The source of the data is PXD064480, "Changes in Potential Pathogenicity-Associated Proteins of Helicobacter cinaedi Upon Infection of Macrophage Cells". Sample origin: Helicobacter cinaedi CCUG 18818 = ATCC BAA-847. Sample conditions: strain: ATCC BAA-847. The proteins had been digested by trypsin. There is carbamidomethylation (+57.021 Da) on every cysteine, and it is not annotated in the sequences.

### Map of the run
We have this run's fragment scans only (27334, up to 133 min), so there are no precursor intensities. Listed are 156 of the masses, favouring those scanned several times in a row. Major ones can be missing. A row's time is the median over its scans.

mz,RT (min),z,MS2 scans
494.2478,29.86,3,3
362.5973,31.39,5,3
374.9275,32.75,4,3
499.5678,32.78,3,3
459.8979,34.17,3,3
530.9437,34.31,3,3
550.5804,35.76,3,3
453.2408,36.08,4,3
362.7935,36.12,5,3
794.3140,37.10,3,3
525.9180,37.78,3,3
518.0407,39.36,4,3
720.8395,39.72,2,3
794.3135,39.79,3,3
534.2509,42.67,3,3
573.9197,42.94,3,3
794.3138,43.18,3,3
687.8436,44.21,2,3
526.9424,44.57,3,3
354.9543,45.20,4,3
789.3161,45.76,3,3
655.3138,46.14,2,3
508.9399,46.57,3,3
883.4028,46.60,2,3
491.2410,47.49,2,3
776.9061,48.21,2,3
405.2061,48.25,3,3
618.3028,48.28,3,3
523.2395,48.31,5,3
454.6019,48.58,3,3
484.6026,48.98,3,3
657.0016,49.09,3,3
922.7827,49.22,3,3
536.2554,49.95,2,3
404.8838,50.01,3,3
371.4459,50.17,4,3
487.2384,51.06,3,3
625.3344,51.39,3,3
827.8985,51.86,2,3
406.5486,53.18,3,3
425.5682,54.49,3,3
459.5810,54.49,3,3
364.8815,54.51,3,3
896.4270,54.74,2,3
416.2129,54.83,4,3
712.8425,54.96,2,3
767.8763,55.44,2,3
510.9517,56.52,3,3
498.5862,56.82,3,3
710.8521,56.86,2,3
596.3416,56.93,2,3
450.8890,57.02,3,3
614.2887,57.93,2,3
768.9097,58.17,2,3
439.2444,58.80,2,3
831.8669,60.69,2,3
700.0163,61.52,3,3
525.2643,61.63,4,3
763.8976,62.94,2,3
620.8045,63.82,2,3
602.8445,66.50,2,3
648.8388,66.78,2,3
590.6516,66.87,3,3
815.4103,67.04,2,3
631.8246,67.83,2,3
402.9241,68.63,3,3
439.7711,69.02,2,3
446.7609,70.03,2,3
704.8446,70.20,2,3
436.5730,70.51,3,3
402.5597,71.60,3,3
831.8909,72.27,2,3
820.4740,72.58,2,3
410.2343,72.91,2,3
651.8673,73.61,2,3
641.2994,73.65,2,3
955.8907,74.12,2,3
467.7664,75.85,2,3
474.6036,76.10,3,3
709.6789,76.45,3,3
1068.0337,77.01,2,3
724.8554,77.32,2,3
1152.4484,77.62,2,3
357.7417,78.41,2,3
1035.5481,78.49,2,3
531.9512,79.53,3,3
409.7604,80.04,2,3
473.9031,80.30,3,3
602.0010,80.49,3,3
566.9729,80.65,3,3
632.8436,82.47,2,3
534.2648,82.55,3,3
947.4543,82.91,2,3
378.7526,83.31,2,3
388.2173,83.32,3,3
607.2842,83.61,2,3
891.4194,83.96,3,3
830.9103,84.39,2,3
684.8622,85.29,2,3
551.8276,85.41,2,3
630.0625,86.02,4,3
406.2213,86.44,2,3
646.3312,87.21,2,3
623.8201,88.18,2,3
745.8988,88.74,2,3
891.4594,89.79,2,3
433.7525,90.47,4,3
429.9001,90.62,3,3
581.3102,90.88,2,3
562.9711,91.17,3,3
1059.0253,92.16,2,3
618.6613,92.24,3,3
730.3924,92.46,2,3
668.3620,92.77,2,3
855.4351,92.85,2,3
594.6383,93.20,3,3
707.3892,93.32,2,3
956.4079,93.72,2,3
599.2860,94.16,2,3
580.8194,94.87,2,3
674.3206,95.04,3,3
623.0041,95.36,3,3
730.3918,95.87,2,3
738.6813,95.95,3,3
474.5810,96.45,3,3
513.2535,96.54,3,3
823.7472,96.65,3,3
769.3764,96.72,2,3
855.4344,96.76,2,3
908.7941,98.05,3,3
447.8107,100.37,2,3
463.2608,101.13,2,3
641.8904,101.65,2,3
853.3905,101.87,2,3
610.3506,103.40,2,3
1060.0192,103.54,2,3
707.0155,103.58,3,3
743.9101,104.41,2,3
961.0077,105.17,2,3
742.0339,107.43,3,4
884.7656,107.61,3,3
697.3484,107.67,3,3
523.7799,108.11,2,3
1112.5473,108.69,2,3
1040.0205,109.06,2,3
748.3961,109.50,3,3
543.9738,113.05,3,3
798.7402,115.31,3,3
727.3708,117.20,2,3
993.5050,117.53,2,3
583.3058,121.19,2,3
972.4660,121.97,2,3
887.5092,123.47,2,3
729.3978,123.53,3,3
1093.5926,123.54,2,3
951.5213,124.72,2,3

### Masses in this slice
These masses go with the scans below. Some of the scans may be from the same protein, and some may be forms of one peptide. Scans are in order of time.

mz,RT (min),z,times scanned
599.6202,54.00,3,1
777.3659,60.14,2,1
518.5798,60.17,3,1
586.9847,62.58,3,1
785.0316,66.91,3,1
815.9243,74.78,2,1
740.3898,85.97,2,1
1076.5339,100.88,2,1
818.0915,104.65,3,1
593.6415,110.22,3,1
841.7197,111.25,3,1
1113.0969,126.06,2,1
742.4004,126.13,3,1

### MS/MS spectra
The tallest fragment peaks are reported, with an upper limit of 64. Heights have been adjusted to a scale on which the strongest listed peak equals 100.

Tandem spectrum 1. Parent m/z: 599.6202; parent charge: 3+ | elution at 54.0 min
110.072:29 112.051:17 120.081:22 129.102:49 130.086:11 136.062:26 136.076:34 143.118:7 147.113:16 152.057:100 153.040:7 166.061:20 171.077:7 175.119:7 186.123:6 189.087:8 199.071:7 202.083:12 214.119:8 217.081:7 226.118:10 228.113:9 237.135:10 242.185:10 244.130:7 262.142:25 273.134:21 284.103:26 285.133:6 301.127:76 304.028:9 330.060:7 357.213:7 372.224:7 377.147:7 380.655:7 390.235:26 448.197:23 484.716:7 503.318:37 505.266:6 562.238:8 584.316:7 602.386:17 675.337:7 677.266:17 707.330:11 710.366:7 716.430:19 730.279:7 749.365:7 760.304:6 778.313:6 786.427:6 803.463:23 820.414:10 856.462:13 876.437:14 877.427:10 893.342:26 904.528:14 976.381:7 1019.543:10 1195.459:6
Identified fragments:
- 147.11: y1
- 262.14: y2
- 390.24: y3
- 503.32: y4
- 602.39: y5
- 716.43: y6
- 803.46: y7
- 1019.54: y9
- 675.34: y12++
- 301.13: b2
- 448.20: b3
- 562.24: b4
- 677.27: b5
- 778.31: b6
- 893.34: b7
- 1195.46: b10
- 129.10: y1-H2O
- 130.09: y1-NH3
- 244.13: y2-H2O
- 372.22: y3-H2O
- 786.43: y7-NH3
- 760.30: b6-H2O
- 380.66: b6-H2O++
- 976.38: b8-H2O
- 273.13: a2
- 171.08: int(TS-H2O)
- 186.12: int(NV-CO)
- 189.09: int(TS)
- 199.07: int(DT-H2O)
- 202.08: int(SN)
- 214.12: int(NV)
- 217.08: int(DT)
- 242.19: int(LK)
- 285.13: int(HF)
- 357.21: int(LKD)
- 377.15: int(FND)
- 110.07: Imm-H
- 120.08: Imm-F
- 136.08: Imm-Y
Candidate peptides:
- YHFNDTDTSNVLKDK (confident, 99%)
Protein: Major facilitator superfamily transporter (HCBAA847_1250, A0AAI8MMS8)

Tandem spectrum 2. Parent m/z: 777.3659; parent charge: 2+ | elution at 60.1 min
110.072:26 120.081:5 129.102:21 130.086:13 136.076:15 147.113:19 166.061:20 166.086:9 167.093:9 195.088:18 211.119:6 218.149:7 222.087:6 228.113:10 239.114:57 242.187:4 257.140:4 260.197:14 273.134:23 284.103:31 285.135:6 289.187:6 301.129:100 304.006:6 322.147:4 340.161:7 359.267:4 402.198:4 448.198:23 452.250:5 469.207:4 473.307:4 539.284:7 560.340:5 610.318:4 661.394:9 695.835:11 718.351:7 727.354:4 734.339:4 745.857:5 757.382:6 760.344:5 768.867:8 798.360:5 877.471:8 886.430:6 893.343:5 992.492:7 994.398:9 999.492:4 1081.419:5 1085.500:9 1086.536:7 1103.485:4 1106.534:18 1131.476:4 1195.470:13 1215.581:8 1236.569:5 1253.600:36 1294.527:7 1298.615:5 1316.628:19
Relative to scan 1, this peptide measures about 243.12 Da lighter. The peaks in common include that scan's b2, b3, b7, b10 and y1. Shifted by that mass: scan 1's y4 to 260.20 (y2 here), y5 to 359.27 (y3 here), y6 to 473.31 (y4 here), y7 to 560.34 (y5 here).
Identified fragments:
- 147.11: y1
- 260.20: y2
- 359.27: y3
- 473.31: y4
- 560.34: y5
- 661.39: y6
- 877.47: y8
- 992.49: y9
- 1106.53: y10
- 1253.60: y11
- 695.84: y12++
- 301.13: b2
- 448.20: b3
- 893.34: b7
- 994.40: b8
- 1081.42: b9
- 1195.47: b10
- 1294.53: b11
- 129.10: y1-H2O
- 130.09: y1-NH3
- 242.19: y2-H2O
- 1236.57: y11-NH3
- 273.13: a2
- 257.14: int(HF-CO)
- 285.14: int(HF)
- 402.20: int(TSNV)
- 110.07: Imm-H
- 120.08: Imm-F
- 136.08: Imm-Y
Candidate peptides:
- YHFNDTDTSNVLK (confident, 99%)
Protein: Major facilitator superfamily transporter (HCBAA847_1250, A0AAI8MMS8)
Probable co-eluting peptide: THTESIEFASYAAK [z=2] - y2 218.15, b2 239.11, y3 289.19, b3 340.16, y4 452.25, b4 469.21, y5 539.28, y6 610.32, b7 798.36, y8 886.43

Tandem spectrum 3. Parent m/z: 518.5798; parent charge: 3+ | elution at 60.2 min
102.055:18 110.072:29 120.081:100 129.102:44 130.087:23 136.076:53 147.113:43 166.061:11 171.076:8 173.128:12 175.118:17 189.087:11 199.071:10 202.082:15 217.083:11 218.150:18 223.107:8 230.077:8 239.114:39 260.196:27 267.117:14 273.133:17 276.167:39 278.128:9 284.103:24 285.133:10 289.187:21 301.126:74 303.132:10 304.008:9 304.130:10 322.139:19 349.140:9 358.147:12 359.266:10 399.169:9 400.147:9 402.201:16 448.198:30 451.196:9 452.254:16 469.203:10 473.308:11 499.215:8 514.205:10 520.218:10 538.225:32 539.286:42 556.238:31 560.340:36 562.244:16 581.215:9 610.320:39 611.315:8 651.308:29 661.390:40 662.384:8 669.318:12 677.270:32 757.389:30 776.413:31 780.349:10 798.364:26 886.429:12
Same neutral mass as scan 2, at another charge and at about the same time. Recurring here: that scan's b2, b3, y1, y2, y3, y4, y5 and y6.
Identified fragments:
- 147.11: y1
- 260.20: y2
- 359.27: y3
- 473.31: y4
- 560.34: y5
- 661.39: y6
- 776.41: y7
- 301.13: b2
- 448.20: b3
- 562.24: b4
- 677.27: b5
- 129.10: y1-H2O
- 130.09: y1-NH3
- 273.13: a2
- 171.08: int(TS-H2O)
- 189.09: int(TS)
- 199.07: int(DT-H2O)
- 202.08: int(SN)
- 217.08: int(DT)
- 230.08: int(ND)
- 285.13: int(HF)
- 303.13: int(TSN)
- 402.20: int(TSNV)
- 514.21: int(HFND)
- 110.07: Imm-H
- 120.08: Imm-F
- 136.08: Imm-Y
Candidate peptides:
- YHFNDTDTSNVLK (confident, 99%)
Protein: Major facilitator superfamily transporter (HCBAA847_1250, A0AAI8MMS8)
Probable co-eluting peptide: THTESIEFASYAAK [z=3] - y2 218.15, b2 239.11, y3 289.19, y4 452.25, b4 469.20, y5 539.29, b5 556.24, y6 610.32, b6 669.32, y7 757.39, b7 798.36, y8 886.43

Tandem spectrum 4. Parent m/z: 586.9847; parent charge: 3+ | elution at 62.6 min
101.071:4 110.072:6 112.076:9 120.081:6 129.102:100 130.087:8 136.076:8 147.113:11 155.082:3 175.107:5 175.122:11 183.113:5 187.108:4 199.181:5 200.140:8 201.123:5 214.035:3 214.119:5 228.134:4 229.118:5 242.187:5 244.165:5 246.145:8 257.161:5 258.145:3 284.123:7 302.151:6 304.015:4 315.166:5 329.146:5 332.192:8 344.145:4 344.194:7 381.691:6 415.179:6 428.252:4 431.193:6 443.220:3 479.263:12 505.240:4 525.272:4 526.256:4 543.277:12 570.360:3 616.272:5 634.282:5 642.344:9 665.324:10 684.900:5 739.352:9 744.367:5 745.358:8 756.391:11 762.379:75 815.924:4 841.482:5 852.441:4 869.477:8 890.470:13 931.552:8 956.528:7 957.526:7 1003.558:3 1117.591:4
Identified fragments:
- 147.11: y1
- 332.19: y3
- 479.26: y4
- 665.32: y6
- 762.38: y7
- 381.69: y7++
- 890.47: y8
- 1003.56: y9
- 1117.59: y10
- 815.92: y15++
- 200.14: b2
- 315.17: b3
- 428.25: b4
- 543.28: b5
- 642.34: b6
- 756.39: b7
- 869.48: b8
- 129.10: y1-H2O
- 130.09: y1-NH3
- 257.16: y2-H2O
- 258.15: y2-NH3
- 744.37: y7-H2O
- 745.36: y7-NH3
- 183.11: b2-NH3
- 525.27: b5-H2O
- 526.26: b5-NH3
- 852.44: b8-NH3
- 841.48: a8
- 155.08: int(PG)
- 201.12: int(DI-CO)
- 214.12: int(VN)
- 228.13: int(NI)
- 229.12: int(DI)
- 242.19: int(IK)
- 284.12: int(PGE)
- 329.15: int(DVN)
- 344.15: int(DID)
- 415.18: int(ADID)
- 431.19: int(PGEF)
- 616.27: int(PGEFGQ)
- 101.07: Imm-Q
- 120.08: Imm-F
Candidate peptides:
- KADIDVNIKPGEFGQK (confident, 99%)
Protein: Permease, YjgP/YjgQ family (HCBAA847_0337, A0AAI8QFG7)

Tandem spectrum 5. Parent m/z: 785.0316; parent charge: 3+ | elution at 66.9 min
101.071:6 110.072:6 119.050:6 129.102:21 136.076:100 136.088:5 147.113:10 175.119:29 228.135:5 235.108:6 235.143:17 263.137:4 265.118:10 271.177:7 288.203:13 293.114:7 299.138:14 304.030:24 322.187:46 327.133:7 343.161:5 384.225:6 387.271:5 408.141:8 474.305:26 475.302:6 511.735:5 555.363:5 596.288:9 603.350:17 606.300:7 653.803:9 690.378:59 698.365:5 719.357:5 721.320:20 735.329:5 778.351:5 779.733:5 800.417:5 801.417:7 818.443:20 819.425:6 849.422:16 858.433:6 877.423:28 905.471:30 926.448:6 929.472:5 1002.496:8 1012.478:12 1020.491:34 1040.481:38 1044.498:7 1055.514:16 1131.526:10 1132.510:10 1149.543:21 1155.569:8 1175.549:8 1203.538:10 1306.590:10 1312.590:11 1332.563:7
Identified fragments:
- 175.12: y1
- 288.20: y2
- 387.27: y3
- 474.31: y4
- 603.35: y5
- 690.38: y6
- 818.44: y7
- 905.47: y8
- 1020.49: y9
- 1149.54: y10
- 1312.59: y11
- 606.30: b5
- 721.32: b6
- 778.35: b7
- 877.42: b8
- 1040.48: b9
- 1203.54: b10
- 1332.56: b11
- 271.18: y2-NH3
- 800.42: y7-H2O
- 801.42: y7-NH3
- 1002.50: y9-H2O
- 1131.53: y10-H2O
- 1132.51: y10-NH3
- 511.74: b9-H2O++
- 849.42: a8
- 1175.55: a10
- 265.12: int(YE-CO)
- 293.11: int(YE)
- 299.14: int(YY-CO)
- 327.13: int(YY)
- 408.14: int(YED)
- 101.07: Imm-Q
- 136.08: Imm-Y
Candidate peptides:
- GTQYRN[Deamidated]GVYYEDSQSESVIR with an M+1 precursor (probable, 90%)
Protein: Peptide methionine sulfoxide reductase MsrA (mrsA, A0AAI8MPP8)

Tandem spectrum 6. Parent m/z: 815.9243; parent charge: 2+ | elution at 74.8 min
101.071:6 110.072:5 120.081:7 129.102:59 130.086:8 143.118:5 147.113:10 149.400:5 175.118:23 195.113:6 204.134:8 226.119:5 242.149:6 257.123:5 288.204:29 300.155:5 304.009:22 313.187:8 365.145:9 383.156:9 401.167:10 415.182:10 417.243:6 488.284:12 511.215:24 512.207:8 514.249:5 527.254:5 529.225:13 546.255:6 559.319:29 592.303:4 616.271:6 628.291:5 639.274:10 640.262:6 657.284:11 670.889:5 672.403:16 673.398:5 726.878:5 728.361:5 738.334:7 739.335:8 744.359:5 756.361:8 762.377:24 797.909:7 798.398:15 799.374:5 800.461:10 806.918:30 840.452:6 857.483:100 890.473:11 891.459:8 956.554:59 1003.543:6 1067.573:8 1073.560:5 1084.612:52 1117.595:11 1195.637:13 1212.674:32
Against scan 4, this peptide measures about 128.10 Da lighter. Shared peaks include scan 4's y1, y7, y8, y9 and y10. Moved by the same mass: that scan's b4 to 300.16 (b3 here), b5 to 415.18 (b4 here), b6 to 514.25 (b5 here), b7 to 628.29 (b6 here).
Identified fragments:
- 147.11: y1
- 762.38: y7
- 890.47: y8
- 1003.54: y9
- 1117.60: y10
- 300.16: b3
- 415.18: b4
- 514.25: b5
- 628.29: b6
- 129.10: y1-H2O
- 130.09: y1-NH3
- 744.36: y7-H2O
- 806.92: precursor-H2O++
- 101.07: Imm-Q
- 120.08: Imm-F
Candidate peptides:
- ADIDVNIKPGEFGQK (probable, 95%)
Protein: Permease, YjgP/YjgQ family (HCBAA847_0337, A0AAI8QFG7)

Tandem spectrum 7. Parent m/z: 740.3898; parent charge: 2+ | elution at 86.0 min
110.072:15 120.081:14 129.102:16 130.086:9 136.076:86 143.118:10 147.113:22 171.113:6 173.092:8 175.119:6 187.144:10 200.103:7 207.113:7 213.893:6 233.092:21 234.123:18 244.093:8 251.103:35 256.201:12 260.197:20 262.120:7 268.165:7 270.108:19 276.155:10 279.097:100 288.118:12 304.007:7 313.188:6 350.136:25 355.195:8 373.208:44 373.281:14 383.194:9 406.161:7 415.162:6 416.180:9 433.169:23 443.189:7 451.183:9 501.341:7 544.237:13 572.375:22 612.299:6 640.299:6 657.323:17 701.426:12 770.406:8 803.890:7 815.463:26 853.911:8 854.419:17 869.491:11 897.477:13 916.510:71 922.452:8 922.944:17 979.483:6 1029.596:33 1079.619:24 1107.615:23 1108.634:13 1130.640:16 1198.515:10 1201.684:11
Identified fragments:
- 147.11: y1
- 260.20: y2
- 373.28: y3
- 501.34: y4
- 572.38: y5
- 701.43: y6
- 815.46: y7
- 916.51: y8
- 1029.60: y9
- 1130.64: y10
- 1201.68: y11
- 279.10: b2
- 350.14: b3
- 451.18: b4
- 129.10: y1-H2O
- 130.09: y1-NH3
- 433.17: b4-H2O
- 251.10: a2
- 173.09: int(AT)
- 200.10: int(AQ)
- 244.09: int(NE)
- 270.11: int(DAT-H2O)
- 288.12: int(DAT)
- 313.19: int(AQI)
- 416.18: int(TNEA)
- 443.19: int(NEAQ)
- 136.08: Imm-Y
Candidate peptides:
- YDATLTNEAQILK (confident, 99%)
Protein: Major facilitator superfamily transporter (HCBAA847_1250, A0AAI8MMS8)

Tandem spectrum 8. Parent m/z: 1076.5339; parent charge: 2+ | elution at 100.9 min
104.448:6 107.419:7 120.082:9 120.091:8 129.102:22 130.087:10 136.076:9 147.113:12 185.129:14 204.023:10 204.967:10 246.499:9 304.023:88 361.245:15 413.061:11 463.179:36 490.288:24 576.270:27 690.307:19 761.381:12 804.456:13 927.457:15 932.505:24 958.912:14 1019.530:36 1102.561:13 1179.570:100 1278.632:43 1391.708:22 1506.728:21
Identified fragments:
- 147.11: y1
- 361.25: y3
- 490.29: y4
- 804.46: y8
- 932.51: y10
- 1019.53: y11
- 1179.57: y12
- 1278.63: y13
- 1391.71: y14
- 1506.73: y15
- 927.46: y18++
- 185.13: b2
- 129.10: y1-H2O
- 130.09: y1-NH3
- 463.18: int(PSYD)
- 576.27: int(PSYDL)
- 136.08: Imm-Y
Candidate peptides:
- IANPSYDLVCSGASGAVETLK (confident, 99%)
Protein: Peptide methionine sulfoxide reductase MsrA (mrsA, A0AAI8MPP8)

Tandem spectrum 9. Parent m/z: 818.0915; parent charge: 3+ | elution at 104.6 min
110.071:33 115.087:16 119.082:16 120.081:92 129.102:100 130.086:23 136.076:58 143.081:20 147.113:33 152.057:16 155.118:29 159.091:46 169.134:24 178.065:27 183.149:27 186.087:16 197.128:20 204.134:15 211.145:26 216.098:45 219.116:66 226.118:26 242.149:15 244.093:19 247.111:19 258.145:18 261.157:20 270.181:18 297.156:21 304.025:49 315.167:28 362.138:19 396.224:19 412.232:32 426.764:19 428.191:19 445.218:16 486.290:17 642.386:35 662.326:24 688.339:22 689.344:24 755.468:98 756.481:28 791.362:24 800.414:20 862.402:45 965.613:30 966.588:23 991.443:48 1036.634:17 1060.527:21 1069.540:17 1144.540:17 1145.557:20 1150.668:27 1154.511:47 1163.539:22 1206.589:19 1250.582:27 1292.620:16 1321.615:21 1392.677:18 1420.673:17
Identified fragments:
- 147.11: y1
- 412.23: y3
- 662.33: y5
- 791.36: y6
- 862.40: y7
- 991.44: y8
- 1154.51: y9
- 642.39: b6
- 755.47: b7
- 426.76: b8++
- 965.61: b9
- 1036.63: b10
- 1150.67: b11
- 129.10: y1-H2O
- 130.09: y1-NH3
- 258.15: y2-NH3
- 396.22: int(PLAN)
- 110.07: Imm-H
- 120.08: Imm-F
- 136.08: Imm-Y
Candidate peptides:
- KAVTEILPLANFYEAESYHQK with an M+1 precursor (confident, 99%)
Protein: Peptide methionine sulfoxide reductase MsrA (mrsA, A0AAI8MPP8)

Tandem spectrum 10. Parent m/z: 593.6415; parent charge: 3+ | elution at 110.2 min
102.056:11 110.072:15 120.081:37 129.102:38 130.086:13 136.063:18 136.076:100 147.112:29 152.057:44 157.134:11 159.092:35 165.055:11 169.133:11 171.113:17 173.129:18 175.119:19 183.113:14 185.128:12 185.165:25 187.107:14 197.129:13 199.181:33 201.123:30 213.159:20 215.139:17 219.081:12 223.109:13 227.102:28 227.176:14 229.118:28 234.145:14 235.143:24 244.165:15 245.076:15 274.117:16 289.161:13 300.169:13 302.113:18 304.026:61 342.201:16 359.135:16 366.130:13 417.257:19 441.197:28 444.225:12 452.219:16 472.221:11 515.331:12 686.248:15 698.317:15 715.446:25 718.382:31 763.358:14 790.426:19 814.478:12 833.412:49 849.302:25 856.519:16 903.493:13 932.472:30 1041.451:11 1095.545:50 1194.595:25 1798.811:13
Identified fragments:
- 147.11: y1
- 417.26: y3
- 718.38: y6
- 833.41: y7
- 932.47: y8
- 1095.55: y9
- 1194.60: y10
- 171.11: b2
- 472.22: b4
- 129.10: y1-H2O
- 130.09: y1-NH3
- 444.23: a4
- 359.14: int(GDW)
- 136.08: Imm-Y
- 159.09: Imm-W
Candidate peptides:
- LGDWLVYVDSVDNRK (confident, 99%)
Protein: Permease, YjgP/YjgQ family (HCBAA847_0337, A0AAI8QFG7)

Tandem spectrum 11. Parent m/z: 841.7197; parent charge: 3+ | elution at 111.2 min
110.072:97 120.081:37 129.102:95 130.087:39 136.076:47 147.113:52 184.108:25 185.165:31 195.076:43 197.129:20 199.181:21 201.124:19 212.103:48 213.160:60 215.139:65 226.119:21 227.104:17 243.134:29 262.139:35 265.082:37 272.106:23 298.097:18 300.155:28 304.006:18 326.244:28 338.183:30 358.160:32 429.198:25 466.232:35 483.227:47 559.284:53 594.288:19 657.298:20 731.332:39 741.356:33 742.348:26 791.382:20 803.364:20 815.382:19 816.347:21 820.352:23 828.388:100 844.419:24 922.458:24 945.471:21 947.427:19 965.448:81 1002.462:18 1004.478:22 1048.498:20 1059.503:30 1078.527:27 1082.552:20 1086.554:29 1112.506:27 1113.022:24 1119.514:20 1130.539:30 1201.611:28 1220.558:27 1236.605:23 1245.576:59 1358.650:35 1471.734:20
Identified fragments:
- 147.11: y1
- 262.14: y2
- 466.23: y4
- 594.29: y5
- 741.36: y6
- 828.39: y7
- 965.45: y8
- 483.23: y8++
- 1078.53: y9
- 1236.61: y11
- 922.46: y16++
- 1002.46: y17++
- 1112.51: y19++
- 212.10: b2
- 129.10: y1-H2O
- 130.09: y1-NH3
- 195.08: b2-NH3
- 184.11: a2
- 215.14: int(IE-CO)
- 243.13: int(IE)
- 298.10: int(CH)
- 338.18: int(LHS)
- 358.16: int(DIE)
- 110.07: Imm-H
- 120.08: Imm-F
- 136.08: Imm-Y
Candidate peptides:
- NPSGYCHIDIESALHSFQGFDK with an M+1 precursor (confident, 99%)
Protein: Peptide methionine sulfoxide reductase MsrA (mrsA, A0AAI8MPP8)

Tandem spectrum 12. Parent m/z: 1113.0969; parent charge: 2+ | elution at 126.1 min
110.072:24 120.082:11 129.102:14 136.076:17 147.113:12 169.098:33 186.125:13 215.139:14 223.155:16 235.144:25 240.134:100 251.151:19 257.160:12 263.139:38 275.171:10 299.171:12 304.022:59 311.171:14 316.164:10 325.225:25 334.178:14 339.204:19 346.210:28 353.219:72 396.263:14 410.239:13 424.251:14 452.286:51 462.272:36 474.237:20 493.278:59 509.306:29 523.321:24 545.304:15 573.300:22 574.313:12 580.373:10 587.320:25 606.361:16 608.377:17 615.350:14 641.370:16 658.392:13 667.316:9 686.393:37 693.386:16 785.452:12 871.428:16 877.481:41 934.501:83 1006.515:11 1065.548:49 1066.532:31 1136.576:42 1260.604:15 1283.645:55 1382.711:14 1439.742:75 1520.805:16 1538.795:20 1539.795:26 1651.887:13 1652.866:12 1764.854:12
Identified fragments:
- 147.11: y1
- 275.17: y2
- 346.21: y3
- 493.28: y4
- 606.36: y5
- 693.39: y6
- 877.48: y8
- 934.50: y9
- 1065.55: y10
- 1136.58: y11
- 1283.65: y12
- 1382.71: y13
- 1439.74: y14
- 1538.80: y15
- 1651.89: y16
- 263.14: b2
- 334.18: b3
- 573.30: b6
- 686.39: b7
- 785.45: b8
- 129.10: y1-H2O
- 257.16: y2-H2O
- 1520.81: y15-H2O
- 316.16: b3-H2O
- 235.14: a2
- 658.39: a7
- 169.10: int(AP)
- 240.13: int(APA)
- 311.17: int(APAA)
- 353.22: int(PAAL)
- 452.29: int(PAALV)
- 509.31: int(PAALVG)
- 120.08: Imm-F
- 136.08: Imm-Y
- 1539.80: y15 iso1
Candidate peptides:
- VYAPAALVGVFAMGPSSIFAQK with an M+1 precursor (confident, 99%)
Protein: Major facilitator superfamily transporter (HCBAA847_1250, A0AAI8MMS8)

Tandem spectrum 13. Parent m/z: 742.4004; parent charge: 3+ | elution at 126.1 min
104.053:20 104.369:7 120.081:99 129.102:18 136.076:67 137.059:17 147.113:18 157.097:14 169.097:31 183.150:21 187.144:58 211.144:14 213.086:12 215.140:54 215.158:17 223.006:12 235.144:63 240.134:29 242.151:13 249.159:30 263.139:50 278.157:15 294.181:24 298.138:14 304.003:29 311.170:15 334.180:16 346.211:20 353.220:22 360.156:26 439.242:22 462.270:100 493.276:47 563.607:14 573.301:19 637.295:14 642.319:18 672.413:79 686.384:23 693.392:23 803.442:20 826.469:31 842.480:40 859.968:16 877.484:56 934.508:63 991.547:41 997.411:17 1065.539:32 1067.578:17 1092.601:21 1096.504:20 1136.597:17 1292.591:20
Identified fragments:
- 147.11: y1
- 346.21: y3
- 493.28: y4
- 693.39: y6
- 877.48: y8
- 439.24: y8++
- 934.51: y9
- 1065.54: y10
- 1136.60: y11
- 642.32: y12++
- 263.14: b2
- 334.18: b3
- 573.30: b6
- 686.38: b7
- 842.48: b9
- 129.10: y1-H2O
- 235.14: a2
- 157.10: int(VG)
- 169.10: int(AP)
- 240.13: int(APA)
- 311.17: int(APAA)
- 353.22: int(PAAL)
- 104.05: Imm-M
- 120.08: Imm-F
- 136.08: Imm-Y
Candidate peptides:
- VYAPAALVGVFAMGPSSIFAQK with an M+1 precursor (confident, 99%)
Protein: Major facilitator superfamily transporter (HCBAA847_1250, A0AAI8MMS8)

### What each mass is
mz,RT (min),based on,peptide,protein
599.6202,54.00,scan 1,YHFNDTDTSNVLKDK,Major facilitator superfamily transporter (A0AAI8MMS8)
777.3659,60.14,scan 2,YHFNDTDTSNVLK,Major facilitator superfamily transporter (A0AAI8MMS8)
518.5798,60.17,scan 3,YHFNDTDTSNVLK,Major facilitator superfamily transporter (A0AAI8MMS8)
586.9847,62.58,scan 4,KADIDVNIKPGEFGQK,"Permease, YjgP/YjgQ family (A0AAI8QFG7)"
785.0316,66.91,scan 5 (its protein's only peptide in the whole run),GTQYRN[Deamidated]GVYYEDSQSESVIR with an M+1 precursor,mrsA (rests on one peptide)
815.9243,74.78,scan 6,ADIDVNIKPGEFGQK,"Permease, YjgP/YjgQ family (A0AAI8QFG7)"
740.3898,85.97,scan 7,YDATLTNEAQILK,Major facilitator superfamily transporter (A0AAI8MMS8)
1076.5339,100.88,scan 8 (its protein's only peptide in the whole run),IANPSYDLVCSGASGAVETLK,mrsA (rests on one peptide)
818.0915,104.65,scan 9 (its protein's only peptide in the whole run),KAVTEILPLANFYEAESYHQK with an M+1 precursor,mrsA (rests on one peptide)
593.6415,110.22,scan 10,LGDWLVYVDSVDNRK,"Permease, YjgP/YjgQ family (A0AAI8QFG7)"
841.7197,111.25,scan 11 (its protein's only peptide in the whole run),NPSGYCHIDIESALHSFQGFDK with an M+1 precursor,mrsA (rests on one peptide)
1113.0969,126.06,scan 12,VYAPAALVGVFAMGPSSIFAQK with an M+1 precursor,Major facilitator superfamily transporter (A0AAI8MMS8)
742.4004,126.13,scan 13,VYAPAALVGVFAMGPSSIFAQK with an M+1 precursor,Major facilitator superfamily transporter (A0AAI8MMS8)

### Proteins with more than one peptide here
- Scans 1, 2, 3, 7, 12 and 13: 4 peptides of Major facilitator superfamily transporter (HCBAA847_1250, A0AAI8MMS8). These scans cover residues 183-197, 238-259 and 423-435 of its 442 residues.
- Scans 4, 6 and 10: 3 peptides of Permease, YjgP/YjgQ family (HCBAA847_0337, A0AAI8QFG7). These scans cover residues 137-167 of its 341 residues.
- Scans 5, 8, 9 and 11: 4 peptides of Peptide methionine sulfoxide reductase MsrA (mrsA, A0AAI8MPP8). These scans cover residues 36-56, 90-109, 122-142 and 147-168 of its 168 residues.